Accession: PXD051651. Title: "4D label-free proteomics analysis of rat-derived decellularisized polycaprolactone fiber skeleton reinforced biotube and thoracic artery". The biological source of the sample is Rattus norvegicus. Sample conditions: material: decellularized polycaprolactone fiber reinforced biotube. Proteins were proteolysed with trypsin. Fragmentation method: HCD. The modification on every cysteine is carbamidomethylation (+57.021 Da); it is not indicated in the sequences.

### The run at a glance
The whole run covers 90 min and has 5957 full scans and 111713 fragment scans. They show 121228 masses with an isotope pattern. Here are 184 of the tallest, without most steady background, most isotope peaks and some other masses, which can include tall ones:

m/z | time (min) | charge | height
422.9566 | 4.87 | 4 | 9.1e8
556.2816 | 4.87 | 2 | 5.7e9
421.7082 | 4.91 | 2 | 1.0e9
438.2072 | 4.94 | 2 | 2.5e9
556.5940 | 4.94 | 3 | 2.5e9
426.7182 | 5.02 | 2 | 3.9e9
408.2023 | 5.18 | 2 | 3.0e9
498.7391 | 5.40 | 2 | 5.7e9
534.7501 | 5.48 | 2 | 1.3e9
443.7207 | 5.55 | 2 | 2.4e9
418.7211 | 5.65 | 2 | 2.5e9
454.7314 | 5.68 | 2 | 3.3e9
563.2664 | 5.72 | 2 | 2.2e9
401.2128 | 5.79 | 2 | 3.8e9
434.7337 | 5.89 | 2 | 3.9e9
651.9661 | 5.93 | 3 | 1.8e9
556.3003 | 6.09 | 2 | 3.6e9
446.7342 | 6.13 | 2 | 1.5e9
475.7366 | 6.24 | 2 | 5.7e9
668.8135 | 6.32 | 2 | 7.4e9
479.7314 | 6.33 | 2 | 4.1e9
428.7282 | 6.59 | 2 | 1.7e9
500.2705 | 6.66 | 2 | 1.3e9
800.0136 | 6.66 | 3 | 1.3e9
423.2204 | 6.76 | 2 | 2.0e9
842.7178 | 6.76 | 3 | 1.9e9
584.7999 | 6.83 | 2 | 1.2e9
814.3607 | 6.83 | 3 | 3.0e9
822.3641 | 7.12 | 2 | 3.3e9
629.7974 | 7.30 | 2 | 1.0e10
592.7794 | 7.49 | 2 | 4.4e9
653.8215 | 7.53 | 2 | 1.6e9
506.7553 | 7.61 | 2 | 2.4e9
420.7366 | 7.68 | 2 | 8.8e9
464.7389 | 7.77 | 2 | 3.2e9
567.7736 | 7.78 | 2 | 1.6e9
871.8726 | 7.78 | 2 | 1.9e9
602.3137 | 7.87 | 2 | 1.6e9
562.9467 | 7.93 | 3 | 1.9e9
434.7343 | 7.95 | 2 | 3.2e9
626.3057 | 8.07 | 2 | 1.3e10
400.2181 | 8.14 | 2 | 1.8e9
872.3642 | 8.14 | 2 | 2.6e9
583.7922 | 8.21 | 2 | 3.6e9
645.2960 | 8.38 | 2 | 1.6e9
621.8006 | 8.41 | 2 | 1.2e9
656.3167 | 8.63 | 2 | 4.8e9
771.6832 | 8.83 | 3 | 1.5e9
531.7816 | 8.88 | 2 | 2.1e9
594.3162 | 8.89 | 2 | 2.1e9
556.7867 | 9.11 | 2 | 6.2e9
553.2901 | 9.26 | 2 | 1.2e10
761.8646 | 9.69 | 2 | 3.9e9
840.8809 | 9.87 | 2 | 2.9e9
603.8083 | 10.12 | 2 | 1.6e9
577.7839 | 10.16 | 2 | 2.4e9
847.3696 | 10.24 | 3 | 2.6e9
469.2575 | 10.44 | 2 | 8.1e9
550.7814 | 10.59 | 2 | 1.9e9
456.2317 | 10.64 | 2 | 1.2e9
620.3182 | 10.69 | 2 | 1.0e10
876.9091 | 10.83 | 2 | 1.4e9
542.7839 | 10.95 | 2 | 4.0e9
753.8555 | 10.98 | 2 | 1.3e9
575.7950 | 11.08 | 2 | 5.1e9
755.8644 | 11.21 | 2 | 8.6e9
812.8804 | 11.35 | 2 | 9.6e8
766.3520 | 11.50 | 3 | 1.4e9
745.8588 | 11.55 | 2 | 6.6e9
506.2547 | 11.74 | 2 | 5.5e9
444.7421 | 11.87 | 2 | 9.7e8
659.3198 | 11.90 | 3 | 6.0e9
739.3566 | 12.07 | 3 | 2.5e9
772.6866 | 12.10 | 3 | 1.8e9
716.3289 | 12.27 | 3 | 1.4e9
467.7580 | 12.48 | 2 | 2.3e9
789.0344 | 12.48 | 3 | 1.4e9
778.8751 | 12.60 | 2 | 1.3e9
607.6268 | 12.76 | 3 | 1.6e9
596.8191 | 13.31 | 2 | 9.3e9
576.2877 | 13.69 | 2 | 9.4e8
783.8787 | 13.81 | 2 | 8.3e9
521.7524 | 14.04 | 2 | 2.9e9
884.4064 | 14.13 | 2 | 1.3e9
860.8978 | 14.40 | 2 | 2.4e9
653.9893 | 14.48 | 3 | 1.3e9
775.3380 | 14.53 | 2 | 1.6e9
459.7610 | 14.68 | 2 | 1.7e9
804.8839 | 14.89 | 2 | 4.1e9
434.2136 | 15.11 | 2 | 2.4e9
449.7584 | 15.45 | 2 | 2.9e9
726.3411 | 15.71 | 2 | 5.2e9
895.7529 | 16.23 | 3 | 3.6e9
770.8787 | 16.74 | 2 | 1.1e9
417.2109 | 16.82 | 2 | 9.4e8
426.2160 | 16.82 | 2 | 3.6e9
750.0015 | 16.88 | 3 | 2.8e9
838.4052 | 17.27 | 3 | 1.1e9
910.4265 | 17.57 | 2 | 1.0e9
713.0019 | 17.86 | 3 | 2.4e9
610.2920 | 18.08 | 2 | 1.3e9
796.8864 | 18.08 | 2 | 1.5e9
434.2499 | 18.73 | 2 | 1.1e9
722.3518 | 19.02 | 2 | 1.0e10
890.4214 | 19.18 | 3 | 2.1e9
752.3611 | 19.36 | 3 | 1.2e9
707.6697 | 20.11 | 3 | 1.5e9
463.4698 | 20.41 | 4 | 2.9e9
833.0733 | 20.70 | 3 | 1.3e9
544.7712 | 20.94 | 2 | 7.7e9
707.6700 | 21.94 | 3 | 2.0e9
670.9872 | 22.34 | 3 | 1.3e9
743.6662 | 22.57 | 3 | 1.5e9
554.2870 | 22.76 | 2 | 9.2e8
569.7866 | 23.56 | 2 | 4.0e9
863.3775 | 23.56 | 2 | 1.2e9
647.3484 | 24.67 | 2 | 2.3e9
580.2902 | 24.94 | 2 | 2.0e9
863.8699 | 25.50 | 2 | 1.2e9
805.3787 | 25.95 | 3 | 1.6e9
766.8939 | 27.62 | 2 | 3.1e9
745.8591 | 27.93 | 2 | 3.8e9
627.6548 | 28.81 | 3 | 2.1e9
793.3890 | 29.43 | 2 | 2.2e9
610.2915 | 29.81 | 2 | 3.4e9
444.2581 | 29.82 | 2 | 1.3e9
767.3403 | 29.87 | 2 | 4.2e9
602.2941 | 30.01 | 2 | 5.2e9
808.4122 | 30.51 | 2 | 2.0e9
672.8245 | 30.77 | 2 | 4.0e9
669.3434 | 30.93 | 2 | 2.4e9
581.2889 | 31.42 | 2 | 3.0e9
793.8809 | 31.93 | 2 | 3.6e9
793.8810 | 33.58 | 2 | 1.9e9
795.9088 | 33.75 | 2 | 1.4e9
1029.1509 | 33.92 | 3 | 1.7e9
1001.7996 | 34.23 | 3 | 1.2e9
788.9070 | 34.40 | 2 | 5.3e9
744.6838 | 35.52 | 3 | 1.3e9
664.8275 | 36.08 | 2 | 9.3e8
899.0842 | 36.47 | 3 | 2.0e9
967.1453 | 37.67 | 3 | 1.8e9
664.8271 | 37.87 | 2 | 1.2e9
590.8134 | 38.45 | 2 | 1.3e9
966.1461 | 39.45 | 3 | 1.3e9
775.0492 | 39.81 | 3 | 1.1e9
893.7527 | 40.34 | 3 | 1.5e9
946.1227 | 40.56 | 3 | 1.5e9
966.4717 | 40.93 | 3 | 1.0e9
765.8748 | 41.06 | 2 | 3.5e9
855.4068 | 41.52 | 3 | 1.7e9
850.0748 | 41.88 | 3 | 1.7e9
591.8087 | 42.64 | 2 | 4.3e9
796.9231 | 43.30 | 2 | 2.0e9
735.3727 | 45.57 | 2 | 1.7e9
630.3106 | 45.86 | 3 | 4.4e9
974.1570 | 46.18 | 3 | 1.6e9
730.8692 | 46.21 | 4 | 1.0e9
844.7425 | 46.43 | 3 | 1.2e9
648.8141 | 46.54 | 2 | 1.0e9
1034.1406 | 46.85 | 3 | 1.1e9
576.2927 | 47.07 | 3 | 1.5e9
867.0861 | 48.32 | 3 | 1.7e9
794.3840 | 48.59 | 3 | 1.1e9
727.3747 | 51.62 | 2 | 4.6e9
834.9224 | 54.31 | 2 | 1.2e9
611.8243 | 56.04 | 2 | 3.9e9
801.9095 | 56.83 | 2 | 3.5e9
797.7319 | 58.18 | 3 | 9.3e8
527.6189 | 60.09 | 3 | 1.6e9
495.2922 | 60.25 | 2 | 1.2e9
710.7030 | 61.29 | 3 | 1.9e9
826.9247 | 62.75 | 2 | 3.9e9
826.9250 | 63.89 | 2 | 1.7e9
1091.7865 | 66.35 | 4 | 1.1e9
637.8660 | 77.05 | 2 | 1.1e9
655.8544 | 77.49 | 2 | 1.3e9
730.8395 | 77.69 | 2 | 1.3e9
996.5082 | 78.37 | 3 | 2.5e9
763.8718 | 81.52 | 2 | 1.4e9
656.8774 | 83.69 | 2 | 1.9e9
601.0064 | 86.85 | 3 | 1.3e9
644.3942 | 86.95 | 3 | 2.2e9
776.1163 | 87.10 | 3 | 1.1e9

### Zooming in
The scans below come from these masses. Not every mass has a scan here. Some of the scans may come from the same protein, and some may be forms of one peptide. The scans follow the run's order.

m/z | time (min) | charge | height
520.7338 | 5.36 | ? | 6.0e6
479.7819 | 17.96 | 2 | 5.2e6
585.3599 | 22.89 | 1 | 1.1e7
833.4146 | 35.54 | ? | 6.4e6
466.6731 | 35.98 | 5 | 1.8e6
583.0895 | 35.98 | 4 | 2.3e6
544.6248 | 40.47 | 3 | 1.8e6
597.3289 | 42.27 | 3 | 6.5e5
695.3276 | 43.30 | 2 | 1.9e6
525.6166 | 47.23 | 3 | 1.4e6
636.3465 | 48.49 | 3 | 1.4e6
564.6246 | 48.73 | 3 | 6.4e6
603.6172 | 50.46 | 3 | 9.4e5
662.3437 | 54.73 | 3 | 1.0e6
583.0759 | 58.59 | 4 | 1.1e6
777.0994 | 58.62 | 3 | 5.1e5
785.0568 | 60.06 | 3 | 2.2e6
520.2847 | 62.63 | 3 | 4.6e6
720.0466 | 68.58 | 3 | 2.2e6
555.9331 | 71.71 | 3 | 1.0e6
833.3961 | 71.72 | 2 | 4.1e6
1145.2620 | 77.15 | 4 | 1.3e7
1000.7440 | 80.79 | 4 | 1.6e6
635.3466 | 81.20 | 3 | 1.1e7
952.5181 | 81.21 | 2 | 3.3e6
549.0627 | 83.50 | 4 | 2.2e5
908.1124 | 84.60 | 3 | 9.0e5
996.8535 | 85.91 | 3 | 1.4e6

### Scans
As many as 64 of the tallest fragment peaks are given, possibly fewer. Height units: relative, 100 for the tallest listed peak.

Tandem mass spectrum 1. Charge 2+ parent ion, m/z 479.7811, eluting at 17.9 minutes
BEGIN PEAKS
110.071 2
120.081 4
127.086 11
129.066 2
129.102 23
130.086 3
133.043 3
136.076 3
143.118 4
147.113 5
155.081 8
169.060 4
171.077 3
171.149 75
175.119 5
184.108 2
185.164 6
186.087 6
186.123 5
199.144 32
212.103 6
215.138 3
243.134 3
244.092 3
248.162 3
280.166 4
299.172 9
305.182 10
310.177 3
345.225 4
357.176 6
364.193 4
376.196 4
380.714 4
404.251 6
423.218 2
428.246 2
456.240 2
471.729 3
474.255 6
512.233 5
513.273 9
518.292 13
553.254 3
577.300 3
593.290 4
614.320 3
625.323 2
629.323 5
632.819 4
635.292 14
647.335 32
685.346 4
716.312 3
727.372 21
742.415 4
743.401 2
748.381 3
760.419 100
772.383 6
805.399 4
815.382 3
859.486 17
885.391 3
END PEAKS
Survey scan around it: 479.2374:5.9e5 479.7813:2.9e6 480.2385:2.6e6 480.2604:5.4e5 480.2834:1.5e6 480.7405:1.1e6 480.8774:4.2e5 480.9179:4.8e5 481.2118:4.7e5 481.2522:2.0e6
Fragment ions: 760.419 is y7 | 171.149 is a2 | 199.144 is b2 | 647.335 is y6 | 129.102 is y1-H2O | 859.486 is y8 | 518.292 is y5 | 305.182 is y3 | 357.176 is int(IEN) | 404.251 is y4 | 147.113 is y1 | 629.323 is y6-H2O | 380.714 is y7^2 | 742.415 is y7-H2O | 248.162 is y2 | 243.134 is int(IE) | 215.138 is int(IE-CO) | 130.086 is y1-NH3 | 244.092 is int(EN)
Top hit: VVIENVGTK (prob. 0.99)

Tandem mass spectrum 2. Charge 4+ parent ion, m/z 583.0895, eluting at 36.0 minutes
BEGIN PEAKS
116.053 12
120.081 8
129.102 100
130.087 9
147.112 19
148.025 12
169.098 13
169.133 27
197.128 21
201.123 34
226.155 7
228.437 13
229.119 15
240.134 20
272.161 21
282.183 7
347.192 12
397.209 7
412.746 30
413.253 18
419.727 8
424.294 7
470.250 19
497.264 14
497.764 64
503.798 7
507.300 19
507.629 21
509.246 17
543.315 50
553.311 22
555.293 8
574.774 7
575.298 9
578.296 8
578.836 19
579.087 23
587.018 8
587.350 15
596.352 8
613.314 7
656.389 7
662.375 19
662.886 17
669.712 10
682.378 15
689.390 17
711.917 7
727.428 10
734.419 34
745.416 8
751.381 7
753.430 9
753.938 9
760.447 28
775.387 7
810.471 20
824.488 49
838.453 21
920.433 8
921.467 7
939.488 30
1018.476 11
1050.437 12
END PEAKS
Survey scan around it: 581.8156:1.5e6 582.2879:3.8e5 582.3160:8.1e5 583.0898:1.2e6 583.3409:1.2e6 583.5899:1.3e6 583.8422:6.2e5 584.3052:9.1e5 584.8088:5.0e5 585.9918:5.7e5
Fragment ions: 129.102 is y1-H2O | 543.315 is y5 | 824.488 is y8 | 734.419 is y20^3 | 412.746 is y8^2 | 760.447 is y14^2 | 579.087 is precursor-NH3^4 13C | 272.161 is y5^2 | 810.471 is b7 | 147.112 is y1 | 507.300 is y14^3 | 578.836 is precursor-NH3^4 | 662.375 is y12^2 | 689.390 is b12^2 | 682.378 is b6 | 347.192 is y3 | 727.428 is y7 | 753.938 is b13^2 13C | 130.087 is y1-NH3 | 753.430 is b13^2 | 596.352 is b16^3 | 282.183 is int(PAI) | 503.798 is b9^2 | 397.209 is int(PVAE) | 424.294 is b4 | 711.917 is y13^2 | 226.155 is b2 | 656.389 is y6
Top hit: KPVVEEKPVIEEKPAIPVAEK (prob. 0.99)

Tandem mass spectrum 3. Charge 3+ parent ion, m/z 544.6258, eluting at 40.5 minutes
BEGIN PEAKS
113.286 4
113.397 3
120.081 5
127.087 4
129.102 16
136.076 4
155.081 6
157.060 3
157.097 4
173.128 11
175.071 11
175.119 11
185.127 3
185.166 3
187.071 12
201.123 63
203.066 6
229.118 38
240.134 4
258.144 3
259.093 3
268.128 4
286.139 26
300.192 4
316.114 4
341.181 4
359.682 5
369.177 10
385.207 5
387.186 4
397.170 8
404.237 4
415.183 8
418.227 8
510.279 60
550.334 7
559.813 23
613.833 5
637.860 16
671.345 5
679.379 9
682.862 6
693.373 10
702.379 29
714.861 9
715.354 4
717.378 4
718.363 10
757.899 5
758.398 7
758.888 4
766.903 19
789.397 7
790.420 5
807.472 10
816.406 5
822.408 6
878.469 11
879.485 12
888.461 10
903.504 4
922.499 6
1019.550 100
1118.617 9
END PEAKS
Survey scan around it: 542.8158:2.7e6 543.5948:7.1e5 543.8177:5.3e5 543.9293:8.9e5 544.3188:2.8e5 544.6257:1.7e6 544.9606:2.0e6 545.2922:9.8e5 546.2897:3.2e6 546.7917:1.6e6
Fragment ions: 1019.550 is y8 | 201.123 is a2 | 510.279 is y8^2 | 229.118 is b2 | 702.379 is y12^2 | 286.139 is int(EGV) | 559.813 is y9^2 | 766.903 is y13^2 | 637.860 is y11^2 | 129.102 is int(GV-CO) | 187.071 is int(EG) | 175.119 is y1 | 693.373 is y12-H2O^2 | 807.472 is y6 | 679.379 is y5 | 1118.617 is y9 | 415.183 is b4 | 397.170 is b4-H2O | 758.398 is y13-H2O^2 13C | 550.334 is y4 | 922.499 is y7 | 757.899 is y13-H2O^2 | 385.207 is int(EGVV) | 240.134 is int(KE-H2O) | 316.114 is int(EEG) | 157.097 is int(GV) | 404.237 is y6^2 | 268.128 is int(EGV-H2O) | 136.076 is immonium Y | 387.186 is a4 | 341.181 is int(PDK) | 259.093 is int(EE) | 258.144 is int(KE)
Top hit: VEEGVVPDKEYVLR (prob. 0.99)

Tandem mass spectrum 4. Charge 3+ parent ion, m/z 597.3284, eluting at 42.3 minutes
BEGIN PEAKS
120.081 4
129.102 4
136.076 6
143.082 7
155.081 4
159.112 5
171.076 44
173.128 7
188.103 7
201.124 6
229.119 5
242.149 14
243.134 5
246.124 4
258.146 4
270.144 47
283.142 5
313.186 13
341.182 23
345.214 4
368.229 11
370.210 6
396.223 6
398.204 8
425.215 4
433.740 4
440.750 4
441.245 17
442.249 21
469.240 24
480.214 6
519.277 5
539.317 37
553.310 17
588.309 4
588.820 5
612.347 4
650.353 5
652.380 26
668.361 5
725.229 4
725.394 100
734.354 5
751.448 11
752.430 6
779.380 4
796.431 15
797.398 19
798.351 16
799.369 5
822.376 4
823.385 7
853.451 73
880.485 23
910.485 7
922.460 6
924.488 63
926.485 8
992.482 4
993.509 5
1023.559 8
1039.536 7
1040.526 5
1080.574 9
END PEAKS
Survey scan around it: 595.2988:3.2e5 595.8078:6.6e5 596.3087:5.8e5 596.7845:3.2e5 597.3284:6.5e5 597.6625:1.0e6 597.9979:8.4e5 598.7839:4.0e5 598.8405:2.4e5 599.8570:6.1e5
Fragment ions: 539.317 is y5 | 652.380 is b6 | 880.485 is b8 | 797.398 is y7 | 553.310 is b5 | 751.448 is b7 | 1039.536 is y9 | 910.485 is y8 | 668.361 is y6 | 650.353 is y6-H2O | 779.380 is y7-H2O | 120.081 is b2-NH3^2 | 440.750 is b8^2 | 345.214 is y3 | 129.102 is y1-H2O
Top hit: RVPAEVVEIEEPPPTK (prob. 0.99)

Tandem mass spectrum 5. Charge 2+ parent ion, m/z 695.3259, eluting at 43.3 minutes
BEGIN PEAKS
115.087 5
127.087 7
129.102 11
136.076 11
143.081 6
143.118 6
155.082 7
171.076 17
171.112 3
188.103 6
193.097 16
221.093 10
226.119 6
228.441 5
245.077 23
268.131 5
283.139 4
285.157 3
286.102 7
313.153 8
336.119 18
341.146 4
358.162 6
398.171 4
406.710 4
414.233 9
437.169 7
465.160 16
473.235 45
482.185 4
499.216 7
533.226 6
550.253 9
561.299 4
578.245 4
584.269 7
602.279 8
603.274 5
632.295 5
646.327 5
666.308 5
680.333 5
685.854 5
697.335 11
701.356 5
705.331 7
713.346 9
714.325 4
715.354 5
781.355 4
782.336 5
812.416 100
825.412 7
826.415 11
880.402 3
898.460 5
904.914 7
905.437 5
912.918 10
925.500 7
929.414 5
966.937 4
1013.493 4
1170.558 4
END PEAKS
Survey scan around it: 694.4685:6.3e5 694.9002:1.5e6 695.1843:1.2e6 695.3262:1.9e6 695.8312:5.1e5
Fragment ions: 812.416 is y7 | 473.235 is y4 | 245.077 is int(DE) | 336.119 is b3 | 465.160 is b4 | 193.097 is a2 | 129.102 is y1-H2O | 136.076 is immonium Y | 221.093 is b2 | 550.253 is a5 | 602.279 is y5 | 925.500 is y8 | 584.269 is y5-H2O | 437.169 is a4 | 358.162 is int(DEI) | 666.308 is int(PLEPND) | 715.354 is y6 | 578.245 is b5 | 406.710 is y7^2 | 341.146 is int(EPN)
Top hit: GYDEIPLEPNDK (prob. 0.90)

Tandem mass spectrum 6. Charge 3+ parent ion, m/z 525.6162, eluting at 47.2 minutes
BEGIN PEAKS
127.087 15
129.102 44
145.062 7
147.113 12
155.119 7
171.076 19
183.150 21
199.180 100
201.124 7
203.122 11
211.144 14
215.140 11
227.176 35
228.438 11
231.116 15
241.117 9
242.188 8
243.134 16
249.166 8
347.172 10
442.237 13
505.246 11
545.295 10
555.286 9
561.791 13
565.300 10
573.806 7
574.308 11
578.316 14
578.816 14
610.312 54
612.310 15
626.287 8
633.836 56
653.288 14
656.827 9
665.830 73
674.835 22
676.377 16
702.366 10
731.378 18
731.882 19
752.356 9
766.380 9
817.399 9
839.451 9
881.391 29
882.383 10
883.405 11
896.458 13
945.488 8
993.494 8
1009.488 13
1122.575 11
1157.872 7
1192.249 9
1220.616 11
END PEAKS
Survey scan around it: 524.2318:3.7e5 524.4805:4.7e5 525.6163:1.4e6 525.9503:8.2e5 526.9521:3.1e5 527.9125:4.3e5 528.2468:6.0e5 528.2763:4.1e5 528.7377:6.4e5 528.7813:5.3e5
Fragment ions: 199.180 is a2 | 665.830 is y11-H2O^2 | 610.312 is y10^2 | 129.102 is y1-H2O | 227.176 is b2 | 881.391 is y7 | 674.835 is y11^2 | 183.150 is int(PL-CO) | 731.882 is y12^2 13C | 731.378 is y12^2 | 243.134 is int(IE) | 653.288 is y5 | 578.816 is y10-CH4SO^2 13C | 578.316 is y10-CH4SO^2 | 211.144 is int(PL) | 1009.488 is y8 | 561.791 is y9^2 | 147.113 is y1 | 1122.575 is y9 | 505.246 is y8^2 | 215.140 is int(IE-CO) | 702.366 is y6-CH4SO | 817.399 is y7-CH4SO | 945.488 is y8-CH4SO | 242.188 is int(LK)
Top hit: IIEPLKDIETM[+15.9949]EK (prob. 0.99)

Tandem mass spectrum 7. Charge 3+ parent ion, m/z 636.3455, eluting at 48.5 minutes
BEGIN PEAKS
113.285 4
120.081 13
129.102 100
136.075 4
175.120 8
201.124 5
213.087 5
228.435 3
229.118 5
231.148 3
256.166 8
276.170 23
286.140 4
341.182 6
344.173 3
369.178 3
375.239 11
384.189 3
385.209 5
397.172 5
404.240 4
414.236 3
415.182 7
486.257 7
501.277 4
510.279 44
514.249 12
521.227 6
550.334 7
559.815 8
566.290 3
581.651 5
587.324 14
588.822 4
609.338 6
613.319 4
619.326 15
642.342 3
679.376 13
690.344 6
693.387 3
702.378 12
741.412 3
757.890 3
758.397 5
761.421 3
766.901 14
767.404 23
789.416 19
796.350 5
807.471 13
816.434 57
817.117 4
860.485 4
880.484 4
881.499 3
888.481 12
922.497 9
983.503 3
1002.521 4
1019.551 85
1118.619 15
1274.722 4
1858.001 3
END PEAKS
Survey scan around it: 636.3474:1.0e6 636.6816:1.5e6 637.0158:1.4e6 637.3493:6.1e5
Against scan 3, the neutral mass is about 275.16 Da heavier. Shared peaks include scan 3's y6^2, y7, y8, y8^2, y9, y9^2, y12^2 and y13^2. Shifted by that mass: that scan's b4 to 690.344 (b6 here).
Fragment ions: 1019.551 is y8 | 816.434 is y14^2 | 510.279 is y8^2 | 276.170 is b2 | 767.404 is y13^2 13C | 789.416 is b7 | 1118.619 is y9 | 766.901 is y13^2 | 587.324 is y15^3 | 120.081 is immonium F | 679.376 is y5 | 807.471 is y6 | 888.481 is b8 | 702.378 is y12^2 | 375.239 is b3 | 922.497 is y7 | 175.120 is y1 | 256.166 is int(GVV) | 559.815 is y9^2 | 415.182 is int(VEEG) | 550.334 is y4 | 486.257 is int(KVEE) | 690.344 is b6 | 341.182 is int(PDK) | 385.209 is int(EGVV) | 213.087 is int(PD) | 201.124 is int(VE-CO) | 758.397 is y13-H2O^2 13C | 229.118 is int(VE) | 860.485 is a8 | 1002.521 is y8-NH3 | 286.140 is int(EGV) | 404.240 is y6^2 | 501.277 is y8-H2O^2 | 136.075 is immonium Y | 880.484 is y15^2 | 757.890 is y13-H2O^2 | 761.421 is a7
Top hit: FKVEEGVVPDKEYVLR (prob. 0.99)

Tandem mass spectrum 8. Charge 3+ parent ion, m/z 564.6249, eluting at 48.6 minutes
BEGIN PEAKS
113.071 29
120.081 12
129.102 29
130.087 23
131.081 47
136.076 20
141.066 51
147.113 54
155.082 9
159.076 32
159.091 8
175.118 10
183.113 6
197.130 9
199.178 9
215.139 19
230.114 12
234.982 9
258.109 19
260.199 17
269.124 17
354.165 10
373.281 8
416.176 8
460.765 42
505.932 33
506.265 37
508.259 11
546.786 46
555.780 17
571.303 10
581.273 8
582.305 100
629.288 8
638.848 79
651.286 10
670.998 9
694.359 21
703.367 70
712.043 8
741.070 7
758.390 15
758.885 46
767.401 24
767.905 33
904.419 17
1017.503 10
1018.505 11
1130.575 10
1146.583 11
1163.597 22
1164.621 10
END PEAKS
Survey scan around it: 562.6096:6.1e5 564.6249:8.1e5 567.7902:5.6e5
Fragment ions: 582.305 is y10^2 | 638.848 is y11^2 | 703.367 is y12^2 | 147.113 is y1 | 141.066 is b2-H2O | 131.081 is a2 | 546.786 is y9^2 | 758.885 is y13-NH3^2 | 460.765 is y7^2 | 767.905 is y13^2 13C | 159.076 is b2 | 129.102 is y1-H2O | 767.401 is y13^2 | 130.087 is y1-NH3 | 1163.597 is y10 | 694.359 is y12-H2O^2 | 258.109 is int(QE) | 269.124 is b3-H2O | 260.199 is y2 | 758.390 is y13-H2O^2 | 120.081 is immonium F | 230.114 is int(TQ) | 1018.505 is y8-NH3 | 1146.583 is y10-NH3 | 651.286 is b12-H2O^2 | 373.281 is y3 | 416.176 is b4
Top hit: GTQEIAGDDRFELIK (prob. 0.99)

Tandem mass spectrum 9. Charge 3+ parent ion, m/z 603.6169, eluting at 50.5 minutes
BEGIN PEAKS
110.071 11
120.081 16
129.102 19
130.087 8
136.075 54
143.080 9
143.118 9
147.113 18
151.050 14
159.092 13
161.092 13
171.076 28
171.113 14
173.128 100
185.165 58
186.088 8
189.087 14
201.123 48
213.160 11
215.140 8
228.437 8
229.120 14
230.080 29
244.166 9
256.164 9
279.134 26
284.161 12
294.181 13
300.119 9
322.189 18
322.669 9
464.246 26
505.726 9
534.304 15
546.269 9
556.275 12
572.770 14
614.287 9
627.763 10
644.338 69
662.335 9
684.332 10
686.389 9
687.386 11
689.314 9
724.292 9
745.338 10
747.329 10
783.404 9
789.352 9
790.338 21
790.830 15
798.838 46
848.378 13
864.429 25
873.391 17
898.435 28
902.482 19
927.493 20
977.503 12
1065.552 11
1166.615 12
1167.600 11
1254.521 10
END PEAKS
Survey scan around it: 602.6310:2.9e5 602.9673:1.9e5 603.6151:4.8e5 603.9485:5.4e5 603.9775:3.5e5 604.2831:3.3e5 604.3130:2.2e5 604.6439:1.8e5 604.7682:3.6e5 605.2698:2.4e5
Fragment ions: 185.165 is a2 | 136.075 is immonium Y | 798.838 is y12^2 | 790.338 is y12-NH3^2 | 322.189 is y2 | 873.391 is y6 | 120.081 is immonium F | 848.378 is y13^2 | 213.160 is b2 | 110.071 is immonium H | 627.763 is y9^2 | 745.338 is y5 | 1254.521 is y9 | 614.287 is y4 | 505.726 is y7^2
Top hit: LVDNLDEHQMYEFR (prob. 0.90)

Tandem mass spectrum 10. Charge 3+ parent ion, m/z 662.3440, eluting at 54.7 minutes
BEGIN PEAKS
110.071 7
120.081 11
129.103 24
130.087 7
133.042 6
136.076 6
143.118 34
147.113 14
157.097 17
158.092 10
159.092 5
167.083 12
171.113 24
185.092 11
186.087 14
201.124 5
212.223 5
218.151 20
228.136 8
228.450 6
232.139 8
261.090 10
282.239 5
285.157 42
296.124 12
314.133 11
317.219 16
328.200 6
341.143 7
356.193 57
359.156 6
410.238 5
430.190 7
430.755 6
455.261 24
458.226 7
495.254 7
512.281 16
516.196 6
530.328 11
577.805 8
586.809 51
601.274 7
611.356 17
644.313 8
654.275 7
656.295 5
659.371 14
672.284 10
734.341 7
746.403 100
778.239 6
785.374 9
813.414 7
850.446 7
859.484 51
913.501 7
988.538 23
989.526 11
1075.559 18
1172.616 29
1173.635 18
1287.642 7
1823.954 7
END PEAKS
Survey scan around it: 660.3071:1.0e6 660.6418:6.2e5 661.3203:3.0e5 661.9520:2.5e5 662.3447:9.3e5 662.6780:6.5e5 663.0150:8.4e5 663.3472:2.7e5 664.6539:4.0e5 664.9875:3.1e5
Fragment ions: 746.403 is y7 | 356.193 is b4 | 859.484 is y8 | 586.809 is y11^2 | 285.157 is b3 | 143.118 is a2 | 1172.616 is y11 | 129.103 is y1-H2O | 455.261 is b5 | 171.113 is b2 | 988.538 is y9 | 218.151 is y2 | 1075.559 is y10 | 157.097 is int(VG) | 611.356 is b7 | 317.219 is y3 | 512.281 is b6 | 147.113 is y1 | 186.087 is int(NA) | 659.371 is y6 | 167.083 is int(PS-H2O) | 296.124 is int(PSE-H2O) | 185.092 is int(PS) | 314.133 is int(PSE) | 530.328 is y5 | 158.092 is int(NA-CO) | 577.805 is y11-H2O^2 | 644.313 is y12^2 | 228.136 is int(AVG) | 495.254 is b6-NH3 | 813.414 is b9 | 130.087 is y1-NH3 | 1287.642 is y12 | 430.190 is int(SENV) | 328.200 is a4 | 359.156 is int(GVSD) | 201.124 is y2-NH3
Top hit: AVNAVGVSDPSEISENVVAK (prob. 0.99)

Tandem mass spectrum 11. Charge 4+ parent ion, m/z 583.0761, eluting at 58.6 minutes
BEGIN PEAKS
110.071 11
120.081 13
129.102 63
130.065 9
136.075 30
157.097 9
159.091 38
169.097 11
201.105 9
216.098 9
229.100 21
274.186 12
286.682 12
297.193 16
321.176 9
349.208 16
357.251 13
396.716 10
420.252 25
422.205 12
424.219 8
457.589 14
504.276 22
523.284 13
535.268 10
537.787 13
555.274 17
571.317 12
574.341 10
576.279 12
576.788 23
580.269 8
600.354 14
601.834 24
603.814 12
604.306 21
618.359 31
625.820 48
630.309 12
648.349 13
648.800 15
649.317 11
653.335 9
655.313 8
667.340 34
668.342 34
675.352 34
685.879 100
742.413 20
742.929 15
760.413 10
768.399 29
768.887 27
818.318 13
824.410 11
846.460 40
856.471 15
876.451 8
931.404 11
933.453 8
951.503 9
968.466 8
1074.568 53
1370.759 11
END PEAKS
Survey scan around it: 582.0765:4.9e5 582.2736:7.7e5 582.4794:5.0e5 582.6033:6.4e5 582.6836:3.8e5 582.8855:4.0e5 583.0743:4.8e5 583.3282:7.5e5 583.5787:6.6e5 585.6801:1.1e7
Fragment ions: 685.879 is y13^2 | 129.102 is y1-H2O | 1074.568 is y10 | 846.460 is b8 | 618.359 is b6 | 420.252 is y4 | 601.834 is y11^2 | 742.413 is y14^2 | 297.193 is int(PAK) | 349.208 is b7-H2O^2 | 856.471 is y16^2 | 457.589 is y13^3 | 600.354 is b6-H2O | 648.349 is y6 | 537.787 is y10^2 | 571.317 is y16^3 | 1370.759 is y13 | 535.268 is y5 | 321.176 is y3
Top hit: KPPPPTPMIPAKPSEIIDVSSK (prob. 0.90)

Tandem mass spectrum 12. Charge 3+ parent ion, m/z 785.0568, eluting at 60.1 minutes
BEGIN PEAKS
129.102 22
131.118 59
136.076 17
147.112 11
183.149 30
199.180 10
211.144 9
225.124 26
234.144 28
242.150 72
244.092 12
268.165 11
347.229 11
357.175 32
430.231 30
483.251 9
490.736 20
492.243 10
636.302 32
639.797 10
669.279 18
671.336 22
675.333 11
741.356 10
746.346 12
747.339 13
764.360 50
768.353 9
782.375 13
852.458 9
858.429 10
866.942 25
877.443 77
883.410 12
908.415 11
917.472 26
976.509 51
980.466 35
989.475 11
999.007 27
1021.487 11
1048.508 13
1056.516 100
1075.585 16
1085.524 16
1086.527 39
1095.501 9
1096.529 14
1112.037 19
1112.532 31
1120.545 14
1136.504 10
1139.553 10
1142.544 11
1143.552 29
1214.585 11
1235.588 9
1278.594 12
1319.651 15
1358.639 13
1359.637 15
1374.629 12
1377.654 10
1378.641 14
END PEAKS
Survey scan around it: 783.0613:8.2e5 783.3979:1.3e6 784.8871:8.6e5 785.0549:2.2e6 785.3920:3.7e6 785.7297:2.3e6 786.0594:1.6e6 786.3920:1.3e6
Fragment ions: 1056.516 is y18^2 | 877.443 is y7 | 242.150 is b2 | 976.509 is y8 | 764.360 is y6 | 636.302 is y5 | 357.175 is b3 | 1112.532 is y19-NH3^2 13C | 234.144 is y2 | 999.007 is y17^2 | 917.472 is y16^2 | 225.124 is b2-NH3 | 866.942 is y15^2 | 129.102 is y1-H2O | 1112.037 is y19-NH3^2 | 136.076 is immonium Y | 1075.585 is y9 | 1359.637 is b12-H2O | 1319.651 is y11 | 1120.545 is y19^2 | 747.339 is y6-NH3 | 244.092 is int(QD) | 1278.594 is b11 | 746.346 is y6-H2O | 147.112 is y1 | 347.229 is y3 | 1377.654 is b12 | 639.797 is b11^2 | 858.429 is y15-NH3^2 | 1095.501 is b19-NH3^2
Top hit: LQDYTGVEKDEVVLQCEISK (prob. 0.99)

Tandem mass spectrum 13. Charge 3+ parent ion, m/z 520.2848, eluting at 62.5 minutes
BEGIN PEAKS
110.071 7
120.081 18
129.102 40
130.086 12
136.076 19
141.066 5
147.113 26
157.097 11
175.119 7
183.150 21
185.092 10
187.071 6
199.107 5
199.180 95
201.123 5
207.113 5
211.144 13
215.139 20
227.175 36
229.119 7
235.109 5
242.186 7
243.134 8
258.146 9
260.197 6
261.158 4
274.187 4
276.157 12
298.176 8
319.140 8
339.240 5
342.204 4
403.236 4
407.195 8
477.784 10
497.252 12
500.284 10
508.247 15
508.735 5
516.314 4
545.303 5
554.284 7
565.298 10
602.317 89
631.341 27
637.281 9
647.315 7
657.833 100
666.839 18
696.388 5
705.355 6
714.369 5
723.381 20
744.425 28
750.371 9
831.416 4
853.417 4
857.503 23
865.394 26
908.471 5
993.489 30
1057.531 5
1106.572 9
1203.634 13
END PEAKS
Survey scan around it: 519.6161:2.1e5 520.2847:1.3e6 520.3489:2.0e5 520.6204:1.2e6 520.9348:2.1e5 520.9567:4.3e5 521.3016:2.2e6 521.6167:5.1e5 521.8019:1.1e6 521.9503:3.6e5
Compared with scan 6, this peptide measures about 15.99 Da lighter. The peaks in common include scan 6's b2 and y1. Moved by the same mass, divided by the ion's charge: scan 6's y5 to 637.281, y7 to 865.394, y8 to 993.489, y8^2 to 497.252, y9 to 1106.572.
Fragment ions: 657.833 is y11-H2O^2 | 199.180 is a2 | 602.317 is y10^2 | 129.102 is y1-H2O | 227.175 is b2 | 993.489 is y8 | 865.394 is y7 | 147.113 is y1 | 183.150 is int(PL-CO) | 215.139 is int(IE-CO) | 723.381 is y12^2 | 666.839 is y11^2 | 508.247 is y4 | 1203.634 is y10 | 211.144 is int(PL) | 276.157 is y2 | 130.086 is y1-NH3 | 497.252 is y8^2 | 750.371 is y6 | 1106.572 is y9 | 637.281 is y5 | 258.146 is y2-H2O | 243.134 is int(IE) | 407.195 is y3 | 242.186 is int(LK) | 229.119 is int(DI) | 714.369 is y12-H2O^2 | 201.123 is int(DI-CO) | 339.240 is int(PLK) | 696.388 is int(PLKDIE)
Top hit: IIEPLKDIETMEK (prob. 0.99)

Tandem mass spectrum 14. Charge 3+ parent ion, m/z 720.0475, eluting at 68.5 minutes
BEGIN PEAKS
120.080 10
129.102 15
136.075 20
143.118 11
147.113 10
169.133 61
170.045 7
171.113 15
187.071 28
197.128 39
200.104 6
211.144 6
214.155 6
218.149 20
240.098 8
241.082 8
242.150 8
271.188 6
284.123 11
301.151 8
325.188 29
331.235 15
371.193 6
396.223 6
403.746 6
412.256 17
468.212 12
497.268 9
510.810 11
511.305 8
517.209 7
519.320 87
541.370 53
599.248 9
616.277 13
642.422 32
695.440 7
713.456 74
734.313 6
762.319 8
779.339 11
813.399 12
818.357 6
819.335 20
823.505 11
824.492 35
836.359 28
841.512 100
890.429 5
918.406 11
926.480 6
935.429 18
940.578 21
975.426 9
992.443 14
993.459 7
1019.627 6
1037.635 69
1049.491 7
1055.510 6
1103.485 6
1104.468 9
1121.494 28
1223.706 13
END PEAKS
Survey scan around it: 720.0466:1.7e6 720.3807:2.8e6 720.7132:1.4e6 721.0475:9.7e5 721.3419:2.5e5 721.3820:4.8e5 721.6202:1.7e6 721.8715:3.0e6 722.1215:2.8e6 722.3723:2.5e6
Fragment ions: 841.512 is y8 | 519.320 is y10^2 | 713.456 is y7 | 1037.635 is y10 | 169.133 is int(PV-CO) | 541.370 is y5 | 197.128 is int(PV) | 824.492 is y8-NH3 | 642.422 is y6 | 325.188 is int(PVQ) | 187.071 is int(GE) | 836.359 is b8 | 1121.494 is b11 | 940.578 is y9 | 136.075 is immonium Y | 819.335 is b8-NH3 | 218.149 is y2 | 935.429 is b9 | 412.256 is y8-H2O^2 | 171.113 is b2 | 129.102 is y1-H2O | 331.235 is y3 | 992.443 is b10 | 616.277 is b6 | 1223.706 is y12 | 468.212 is b5-NH3 | 284.123 is int(GEP) | 143.118 is a2 | 823.505 is y8-H2O | 510.810 is y10-NH3^2 | 918.406 is b9-NH3 | 779.339 is b7 | 147.113 is y1 | 599.248 is b6-NH3 | 1104.468 is b11-NH3 | 497.268 is int(PVQAT) | 975.426 is b10-NH3 | 242.150 is b3 | 762.319 is b7-NH3 | 301.151 is int(QAT) | 695.440 is y7-H2O | 211.144 is int(PI) | 214.155 is a3 | 200.104 is int(QA) | 396.223 is int(PVQA) | 1103.485 is b11-H2O | 371.193 is b4 | 818.357 is b8-H2O | 271.188 is y5^2 | 1019.627 is y10-H2O
Top hit: VAAENMYGVGEPVQATPIIAK (prob. 0.99)

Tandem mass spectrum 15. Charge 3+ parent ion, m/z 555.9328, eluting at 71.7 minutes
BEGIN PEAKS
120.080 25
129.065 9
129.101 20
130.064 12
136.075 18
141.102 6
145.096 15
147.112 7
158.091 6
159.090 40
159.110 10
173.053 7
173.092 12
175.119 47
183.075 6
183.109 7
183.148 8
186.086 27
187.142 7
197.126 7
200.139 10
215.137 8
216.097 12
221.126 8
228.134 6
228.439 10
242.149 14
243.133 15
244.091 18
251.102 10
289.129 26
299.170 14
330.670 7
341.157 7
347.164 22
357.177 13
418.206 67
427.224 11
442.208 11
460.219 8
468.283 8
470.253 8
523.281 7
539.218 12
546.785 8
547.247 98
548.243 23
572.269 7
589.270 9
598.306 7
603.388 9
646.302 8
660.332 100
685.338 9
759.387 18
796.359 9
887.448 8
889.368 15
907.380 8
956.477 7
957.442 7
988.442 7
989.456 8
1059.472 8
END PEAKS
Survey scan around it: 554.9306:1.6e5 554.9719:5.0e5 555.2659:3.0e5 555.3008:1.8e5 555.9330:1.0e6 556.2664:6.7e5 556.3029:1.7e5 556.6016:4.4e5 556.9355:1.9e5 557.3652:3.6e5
Fragment ions: 660.332 is y6 | 547.247 is y5 | 418.206 is y4 | 175.119 is y1 | 159.090 is immonium W | 120.080 is immonium F | 347.164 is y3 | 244.091 is int(DQ) | 759.387 is y7 | 243.133 is int(LE) | 145.096 is a2 | 216.097 is int(DQ-CO) | 173.092 is b2 | 442.208 is b4-H2O | 200.139 is int(QV-CO) | 129.065 is int(AG) | 589.270 is b5-H2O | 215.137 is int(LE-CO) | 907.380 is b8 | 460.219 is b4 | 646.302 is b6-H2O | 887.448 is y8 | 988.442 is b9-H2O | 341.157 is b3-H2O | 330.670 is y6^2 | 228.134 is int(QV) | 158.091 is y1-NH3
Top hit: ATWTFGDQVLEAGDR (prob. 0.99)

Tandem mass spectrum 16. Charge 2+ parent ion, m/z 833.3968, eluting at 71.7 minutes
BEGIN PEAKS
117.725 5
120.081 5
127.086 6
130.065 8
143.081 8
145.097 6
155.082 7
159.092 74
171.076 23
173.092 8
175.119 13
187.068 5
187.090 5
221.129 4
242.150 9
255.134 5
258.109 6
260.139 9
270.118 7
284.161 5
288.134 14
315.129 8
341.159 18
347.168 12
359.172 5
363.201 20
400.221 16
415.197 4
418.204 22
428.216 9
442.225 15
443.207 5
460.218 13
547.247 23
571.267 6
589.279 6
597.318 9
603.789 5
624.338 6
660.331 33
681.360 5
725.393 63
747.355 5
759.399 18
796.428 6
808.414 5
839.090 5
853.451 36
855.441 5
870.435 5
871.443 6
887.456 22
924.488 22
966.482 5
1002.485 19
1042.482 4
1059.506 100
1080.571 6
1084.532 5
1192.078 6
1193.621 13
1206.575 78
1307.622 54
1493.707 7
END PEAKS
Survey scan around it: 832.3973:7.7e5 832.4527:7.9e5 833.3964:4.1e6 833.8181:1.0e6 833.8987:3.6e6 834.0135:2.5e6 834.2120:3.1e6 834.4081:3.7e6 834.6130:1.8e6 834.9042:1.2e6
Same neutral mass as scan 15, at another charge and at about the same time. Shared peaks include scan 15's b4, y1, y3, y4, y5, y6, y7 and y8.
Fragment ions: 1059.506 is y10 | 1206.575 is y11 | 159.092 is immonium W | 1307.622 is y12 | 660.331 is y6 | 547.247 is y5 | 887.456 is y8 | 418.204 is y4 | 1002.485 is y9 | 759.399 is y7 | 341.159 is b3-H2O | 288.134 is int(TW) | 175.119 is y1 | 460.218 is b4 | 347.168 is y3 | 260.139 is int(TW-CO) | 173.092 is b2 | 155.082 is b2-H2O | 1493.707 is y13 | 258.109 is int(EAG) | 145.097 is a2 | 589.279 is b5-H2O | 120.081 is immonium F | 870.435 is y8-NH3 | 747.355 is y13^2 | 359.172 is b3 | 603.789 is y11^2 | 1042.482 is y10-NH3
Top hit: ATWTFGDQVLEAGDR (prob. 0.99)

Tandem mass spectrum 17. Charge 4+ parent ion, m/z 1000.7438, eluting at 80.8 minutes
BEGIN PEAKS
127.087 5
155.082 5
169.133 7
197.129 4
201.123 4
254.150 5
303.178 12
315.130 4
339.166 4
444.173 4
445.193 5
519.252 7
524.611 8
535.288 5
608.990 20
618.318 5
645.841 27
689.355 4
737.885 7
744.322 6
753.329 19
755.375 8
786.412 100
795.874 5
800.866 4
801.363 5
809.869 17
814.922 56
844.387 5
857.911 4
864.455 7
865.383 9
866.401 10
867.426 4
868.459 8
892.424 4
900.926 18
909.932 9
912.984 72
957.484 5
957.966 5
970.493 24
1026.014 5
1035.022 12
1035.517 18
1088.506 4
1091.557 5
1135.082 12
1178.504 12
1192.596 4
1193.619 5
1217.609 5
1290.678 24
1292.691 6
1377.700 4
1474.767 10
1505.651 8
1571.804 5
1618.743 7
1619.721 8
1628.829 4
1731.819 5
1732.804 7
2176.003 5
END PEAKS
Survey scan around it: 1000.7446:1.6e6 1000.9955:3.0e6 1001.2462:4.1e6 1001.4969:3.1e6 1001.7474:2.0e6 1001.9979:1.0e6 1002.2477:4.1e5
Fragment ions: 786.412 is y15^2 | 912.984 is y18^2 | 814.922 is y16^2 | 645.841 is y12^2 | 970.493 is y19^2 | 1290.678 is y12 | 608.990 is y18^3 | 753.329 is b15^2 | 1035.517 is y20^2 13C | 900.926 is b18-H2O^2 | 809.869 is b16^2 | 1178.504 is b12 | 1135.082 is y22^2 | 1035.022 is y20^2 | 303.178 is y3 | 866.401 is b17^2 | 1474.767 is y14 | 865.383 is b9 | 909.932 is b18^2 | 524.611 is y15^3 | 755.375 is y7 | 1505.651 is b15 | 868.459 is y8 | 1618.743 is b16 | 864.455 is y17^2 | 737.885 is y14^2 | 169.133 is int(PV-CO) | 519.252 is y5 | 744.322 is b15-H2O^2 | 445.193 is int(SIED) | 1193.619 is y11 | 618.318 is y6 | 1731.819 is b17 | 2176.003 is b21 | 155.082 is int(GP) | 957.966 is b19-NH3^2 | 801.363 is b16-NH3^2 | 1571.804 is y15 | 1091.557 is y21^2 | 535.288 is int(PVGPPS) | 254.150 is int(PVG) | 127.087 is int(GP-CO) | 1026.014 is y20-H2O^2 | 201.123 is int(LS) | 197.129 is int(PV) | 315.130 is b3 | 1088.506 is b21^2 | 339.166 is int(GPPS) | 1377.700 is y13 | 857.911 is b17-NH3^2 | 689.355 is y13^2 | 800.866 is b16-H2O^2 | 1628.829 is y16 | 444.173 is b4
Top hit: AENEAGVGHPSEPTEILSIEDPVGPPSPPLDLHVTDAGR (prob. 0.99)

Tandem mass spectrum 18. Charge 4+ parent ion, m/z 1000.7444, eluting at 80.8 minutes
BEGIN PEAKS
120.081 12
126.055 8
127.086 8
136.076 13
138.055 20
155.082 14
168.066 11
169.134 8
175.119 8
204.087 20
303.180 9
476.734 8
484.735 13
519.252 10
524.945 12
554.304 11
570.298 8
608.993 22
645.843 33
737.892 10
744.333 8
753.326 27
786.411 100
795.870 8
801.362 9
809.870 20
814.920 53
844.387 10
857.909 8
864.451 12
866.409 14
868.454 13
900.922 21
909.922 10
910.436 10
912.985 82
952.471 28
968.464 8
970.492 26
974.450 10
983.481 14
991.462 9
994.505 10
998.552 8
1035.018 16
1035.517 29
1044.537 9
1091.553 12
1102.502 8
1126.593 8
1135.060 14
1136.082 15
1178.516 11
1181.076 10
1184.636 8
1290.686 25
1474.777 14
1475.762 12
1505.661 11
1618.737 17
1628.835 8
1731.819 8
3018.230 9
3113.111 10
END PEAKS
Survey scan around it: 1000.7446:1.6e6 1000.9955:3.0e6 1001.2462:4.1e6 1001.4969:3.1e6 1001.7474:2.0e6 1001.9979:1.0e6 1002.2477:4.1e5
The same precursor as scan 17 and at about the same time. The peaks in common include that scan's y16^2, y17^2, y18^2, y18^3, y19^2, y20^2, y21^2 and y22^2.
Fragment ions: 786.411 is y15^2 | 912.985 is y18^2 | 814.920 is y16^2 | 645.843 is y12^2 | 1035.517 is y20^2 13C | 753.326 is b15^2 | 970.492 is y19^2 | 1290.686 is y12 | 608.993 is y18^3 | 900.922 is b18-H2O^2 | 809.870 is b16^2 | 1618.737 is b16 | 1035.018 is y20^2 | 1474.777 is y14 | 1135.060 is y22^2 | 866.409 is b17^2 | 983.481 is y9 | 155.082 is int(GP) | 868.454 is y8 | 864.451 is y17^2 | 1091.553 is y21^2 | 1178.516 is b12 | 1505.661 is b15 | 909.922 is b18^2 | 519.252 is y5 | 737.892 is y14^2 | 303.180 is y3 | 801.362 is b16-NH3^2 | 1628.835 is y16 | 744.333 is b15-H2O^2 | 175.119 is y1 | 1731.819 is b17 | 857.909 is b17-NH3^2 | 127.086 is int(GP-CO)
Top hit: AENEAGVGHPSEPTEILSIEDPVGPPSPPLDLHVTDAGR (prob. 0.90)

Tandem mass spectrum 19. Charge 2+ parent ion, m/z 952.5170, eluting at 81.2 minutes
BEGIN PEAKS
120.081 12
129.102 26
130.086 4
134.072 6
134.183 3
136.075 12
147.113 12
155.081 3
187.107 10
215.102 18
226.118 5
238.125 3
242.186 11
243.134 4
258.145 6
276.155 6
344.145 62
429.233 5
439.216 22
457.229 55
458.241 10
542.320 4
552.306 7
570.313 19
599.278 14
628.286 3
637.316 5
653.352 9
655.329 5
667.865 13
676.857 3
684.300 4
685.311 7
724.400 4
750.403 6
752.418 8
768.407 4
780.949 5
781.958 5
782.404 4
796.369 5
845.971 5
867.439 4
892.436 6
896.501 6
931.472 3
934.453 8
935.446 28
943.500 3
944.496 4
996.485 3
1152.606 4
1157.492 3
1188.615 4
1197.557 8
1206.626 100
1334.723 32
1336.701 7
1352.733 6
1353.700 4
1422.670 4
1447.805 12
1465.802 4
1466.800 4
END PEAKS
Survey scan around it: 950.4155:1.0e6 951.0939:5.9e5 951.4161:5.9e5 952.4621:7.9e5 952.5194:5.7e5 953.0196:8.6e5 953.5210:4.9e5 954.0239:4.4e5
Fragment ions: 1206.626 is y10 | 344.145 is b3 | 457.229 is b4 | 1334.723 is y11 | 129.102 is y1-H2O | 439.216 is y3 | 570.313 is b5 | 215.102 is b2 | 667.865 is y11^2 | 136.075 is immonium Y | 147.113 is y1 | 1447.805 is y12 | 242.186 is int(LK) | 187.107 is a2 | 653.352 is y5 | 752.418 is y6 | 552.306 is y4 | 276.155 is y2 | 1352.733 is b12 | 258.145 is y2-H2O | 655.329 is int(PIEDVT) | 780.949 is y13^2 | 429.233 is a4 | 130.086 is y1-NH3 | 1466.800 is b13 13C | 724.400 is y12^2 | 542.320 is a5 | 1152.606 is b10 | 243.134 is int(EL) | 1188.615 is y10-H2O | 867.439 is y7 | 1465.802 is b13 | 943.500 is precursor-H2O^2 | 676.857 is b12^2 | 996.485 is y8
Top hit: DVELLKPIEDVTIYEK (prob. 0.99)

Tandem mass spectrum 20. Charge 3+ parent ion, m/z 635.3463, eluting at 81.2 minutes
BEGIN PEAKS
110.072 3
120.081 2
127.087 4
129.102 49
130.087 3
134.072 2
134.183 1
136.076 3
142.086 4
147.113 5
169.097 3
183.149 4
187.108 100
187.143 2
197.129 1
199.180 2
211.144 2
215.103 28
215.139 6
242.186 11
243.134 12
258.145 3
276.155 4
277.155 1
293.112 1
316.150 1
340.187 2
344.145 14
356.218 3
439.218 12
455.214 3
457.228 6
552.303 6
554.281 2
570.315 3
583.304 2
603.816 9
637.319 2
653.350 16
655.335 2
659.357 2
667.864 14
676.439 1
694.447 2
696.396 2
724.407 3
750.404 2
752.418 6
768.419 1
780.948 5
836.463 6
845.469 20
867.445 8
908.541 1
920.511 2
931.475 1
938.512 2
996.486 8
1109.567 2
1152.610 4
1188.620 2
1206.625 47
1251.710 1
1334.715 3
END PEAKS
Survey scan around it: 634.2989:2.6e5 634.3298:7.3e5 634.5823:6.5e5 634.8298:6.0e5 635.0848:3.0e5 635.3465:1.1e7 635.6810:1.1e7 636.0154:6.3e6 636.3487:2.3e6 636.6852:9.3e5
Same neutral mass as scan 19, at another charge and at about the same time. Recurring here: that scan's y6, y7, y8, y10, y11, y11^2, y12^2 and y13^2.
Fragment ions: 187.108 is a2 | 129.102 is y1-H2O | 1206.625 is y10 | 215.103 is b2 | 845.469 is y14^2 | 653.350 is y5 | 667.864 is y11^2 | 344.145 is b3 | 243.134 is int(EL) | 439.218 is y3 | 242.186 is int(LK) | 603.816 is y10^2 | 996.486 is y8 | 867.445 is y7 | 552.303 is y4 | 215.139 is int(TI) | 457.228 is b4 | 836.463 is y14-H2O^2 | 752.418 is y6 | 147.113 is y1 | 780.948 is y13^2 | 1152.610 is b10 | 183.149 is int(PI-CO) | 276.155 is y2 | 136.076 is immonium Y | 1334.715 is y11 | 724.407 is y12^2 | 356.218 is int(ELL) | 570.315 is b5 | 258.145 is y2-H2O | 455.214 is int(PIED) | 130.087 is y1-NH3 | 1109.567 is y9 | 1188.620 is y10-H2O | 187.143 is int(TI-CO) | 554.281 is int(PIEDV) | 211.144 is int(PI) | 340.187 is int(PIE) | 197.129 is int(TI-H2O) | 293.112 is int(YE) | 277.155 is int(IY) | 316.150 is a3 | 908.541 is b8
Top hit: DVELLKPIEDVTIYEK (prob. 0.99)

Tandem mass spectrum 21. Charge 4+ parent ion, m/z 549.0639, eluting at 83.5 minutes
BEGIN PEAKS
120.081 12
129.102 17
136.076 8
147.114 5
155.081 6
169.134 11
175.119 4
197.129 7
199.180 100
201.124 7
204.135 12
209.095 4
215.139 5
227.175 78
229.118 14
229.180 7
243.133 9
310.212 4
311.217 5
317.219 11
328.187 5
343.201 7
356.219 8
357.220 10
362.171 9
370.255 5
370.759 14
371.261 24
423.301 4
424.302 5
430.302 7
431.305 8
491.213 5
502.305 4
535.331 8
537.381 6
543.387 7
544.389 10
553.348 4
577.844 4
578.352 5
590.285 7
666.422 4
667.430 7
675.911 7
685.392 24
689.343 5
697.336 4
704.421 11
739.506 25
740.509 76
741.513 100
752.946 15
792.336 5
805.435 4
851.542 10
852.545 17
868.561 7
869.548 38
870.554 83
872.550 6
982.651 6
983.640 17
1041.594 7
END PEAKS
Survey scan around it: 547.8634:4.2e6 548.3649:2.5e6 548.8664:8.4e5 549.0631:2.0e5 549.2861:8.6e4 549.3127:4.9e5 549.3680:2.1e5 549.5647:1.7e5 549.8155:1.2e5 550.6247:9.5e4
Fragment ions: 685.392 is y6 | 752.946 is y14^2 | 229.118 is b2 | 120.081 is immonium F | 704.421 is y13^2 | 535.331 is y15^3 | 201.124 is a2 | 675.911 is y12^2 | 590.285 is b5 | 1041.594 is y9 | 343.201 is y6^2 | 689.343 is b6 | 328.187 is b3 | 502.305 is y14^3 | 175.119 is y1 | 577.844 is y10^2
Top hit: VEVFDVPGPVLDLKPVVTNR (prob. 0.90)
Probable second peptide in the scan: LLEPVLLLGK [z=2] - 147.114 is y1 | 204.135 is y2 | 227.175 is b2 | 317.219 is y3 | 356.219 is b3 | 430.302 is y4 | 543.387 is y5 | 739.506 is y7

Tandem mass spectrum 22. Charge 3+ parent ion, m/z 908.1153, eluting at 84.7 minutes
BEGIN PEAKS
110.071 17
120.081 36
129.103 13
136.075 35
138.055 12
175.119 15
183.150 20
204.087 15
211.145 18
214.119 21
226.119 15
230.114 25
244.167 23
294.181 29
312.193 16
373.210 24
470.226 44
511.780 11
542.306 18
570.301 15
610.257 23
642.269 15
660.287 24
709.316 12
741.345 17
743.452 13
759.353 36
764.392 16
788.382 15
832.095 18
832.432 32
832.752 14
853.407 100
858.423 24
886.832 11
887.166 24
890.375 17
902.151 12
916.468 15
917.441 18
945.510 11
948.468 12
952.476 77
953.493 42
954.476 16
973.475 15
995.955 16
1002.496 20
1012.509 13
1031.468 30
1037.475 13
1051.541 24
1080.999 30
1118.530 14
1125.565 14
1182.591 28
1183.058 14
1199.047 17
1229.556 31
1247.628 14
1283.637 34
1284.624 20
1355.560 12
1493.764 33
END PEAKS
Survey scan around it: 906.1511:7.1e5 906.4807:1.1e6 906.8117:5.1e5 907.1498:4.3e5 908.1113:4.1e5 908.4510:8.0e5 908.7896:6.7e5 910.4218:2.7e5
Fragment ions: 853.407 is y7 | 952.476 is y8 | 759.353 is b7 | 136.075 is immonium Y | 1283.637 is y11 | 1493.764 is y13 | 1229.556 is b12 | 294.181 is int(PLT-H2O) | 1182.591 is y10 | 858.423 is b8 | 1051.541 is y9 | 660.287 is b6 | 610.257 is int(PYDAY) | 244.167 is y2 | 542.306 is int(PLTMV) | 741.345 is b7-H2O | 312.193 is int(PLT) | 973.475 is y18-H2O^2 | 642.269 is b6-H2O | 129.103 is y1-H2O
Top hit: TSDQDLVVDAGQPLTMVVPYDAYPK (prob. 0.90)

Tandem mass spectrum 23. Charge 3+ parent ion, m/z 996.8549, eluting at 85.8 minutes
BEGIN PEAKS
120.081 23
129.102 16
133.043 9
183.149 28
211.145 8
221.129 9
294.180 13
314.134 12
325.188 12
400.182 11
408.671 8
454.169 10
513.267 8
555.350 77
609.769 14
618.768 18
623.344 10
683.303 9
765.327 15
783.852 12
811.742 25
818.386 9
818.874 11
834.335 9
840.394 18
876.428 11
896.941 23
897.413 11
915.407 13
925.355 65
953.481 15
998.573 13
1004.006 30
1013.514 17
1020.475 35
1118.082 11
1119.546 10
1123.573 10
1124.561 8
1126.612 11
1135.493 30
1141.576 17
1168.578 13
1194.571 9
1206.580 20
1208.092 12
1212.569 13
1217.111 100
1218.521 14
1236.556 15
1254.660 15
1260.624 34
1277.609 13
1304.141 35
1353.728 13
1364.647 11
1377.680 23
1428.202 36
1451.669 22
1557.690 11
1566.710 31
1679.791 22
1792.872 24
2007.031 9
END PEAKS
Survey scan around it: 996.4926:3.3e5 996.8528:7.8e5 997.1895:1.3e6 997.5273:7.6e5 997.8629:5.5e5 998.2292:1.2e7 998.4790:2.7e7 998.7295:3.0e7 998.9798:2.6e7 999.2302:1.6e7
Fragment ions: 555.350 is y5 | 1013.514 is y9 | 1141.576 is y10 | 129.102 is y1-H2O | 1254.660 is y11 | 1212.569 is b12 | 1353.728 is y12 | 915.407 is b9 | 400.182 is b4 | 1123.573 is y10-H2O | 1194.571 is b12-H2O | 513.267 is b5
Top hit: AVNDIGESEPSLPLNVVIQDDEVPPTIK (prob. 0.90)

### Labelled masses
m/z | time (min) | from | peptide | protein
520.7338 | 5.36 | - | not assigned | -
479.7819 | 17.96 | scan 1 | VVIENVGTK | Ttn
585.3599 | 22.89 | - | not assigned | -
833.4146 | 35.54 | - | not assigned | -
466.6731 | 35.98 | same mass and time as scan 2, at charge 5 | KPVVEEKPVIEEKPAIPVAEK | Ttn
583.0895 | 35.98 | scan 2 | KPVVEEKPVIEEKPAIPVAEK | Ttn
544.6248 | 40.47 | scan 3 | VEEGVVPDKEYVLR | Ttn
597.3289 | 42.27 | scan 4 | RVPAEVVEIEEPPPTK | Ttn
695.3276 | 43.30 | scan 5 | GYDEIPLEPNDK | Ttn
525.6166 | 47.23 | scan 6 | IIEPLKDIETM[+15.9949]EK | Ttn
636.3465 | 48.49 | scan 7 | FKVEEGVVPDKEYVLR | Ttn
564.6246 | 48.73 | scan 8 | GTQEIAGDDRFELIK | Ttn
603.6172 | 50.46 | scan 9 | LVDNLDEHQMYEFR | Ttn
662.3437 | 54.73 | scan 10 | AVNAVGVSDPSEISENVVAK | Ttn
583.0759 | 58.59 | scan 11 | KPPPPTPMIPAKPSEIIDVSSK | Ttn
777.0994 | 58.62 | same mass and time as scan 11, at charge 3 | KPPPPTPMIPAKPSEIIDVSSK | Ttn
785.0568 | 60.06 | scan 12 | LQDYTGVEKDEVVLQCEISK | Ttn
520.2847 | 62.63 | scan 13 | IIEPLKDIETMEK | Ttn
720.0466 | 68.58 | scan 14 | VAAENMYGVGEPVQATPIIAK | Ttn
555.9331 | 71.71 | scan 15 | ATWTFGDQVLEAGDR | Ttn
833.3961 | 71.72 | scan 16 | ATWTFGDQVLEAGDR | Ttn
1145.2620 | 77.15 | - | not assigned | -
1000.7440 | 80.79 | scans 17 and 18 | AENEAGVGHPSEPTEILSIEDPVGPPSPPLDLHVTDAGR | Ttn
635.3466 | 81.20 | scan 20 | DVELLKPIEDVTIYEK | Ttn
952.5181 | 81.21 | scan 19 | DVELLKPIEDVTIYEK | Ttn
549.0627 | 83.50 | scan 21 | VEVFDVPGPVLDLKPVVTNR | Ttn
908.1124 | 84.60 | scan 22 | TSDQDLVVDAGQPLTMVVPYDAYPK | Ttn
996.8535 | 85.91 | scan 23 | AVNDIGESEPSLPLNVVIQDDEVPPTIK | Ttn

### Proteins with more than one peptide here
- Scans 1, 2, 3, 4, 5, 6, 7, 8, 9, 10, 11, 12, 13, 14, 15, 16, 17, 18, 19, 20, 21, 22 and 23: 19 peptides of Titin (Ttn, A0A8I5ZUN3). These scans cover residues 8527-8548, 9093-9108, 11023-11043, 11666-11677, 11721-11736, 12200-12214, 12349-12368, 13061-13073, 13329-13353, 13751-13765, 14182-14202, 14585-14623, 14669-14684, 14687-14706, 15475-15483, 15516-15535, 15680-15693 and 15696-15723 of its 33800 residues.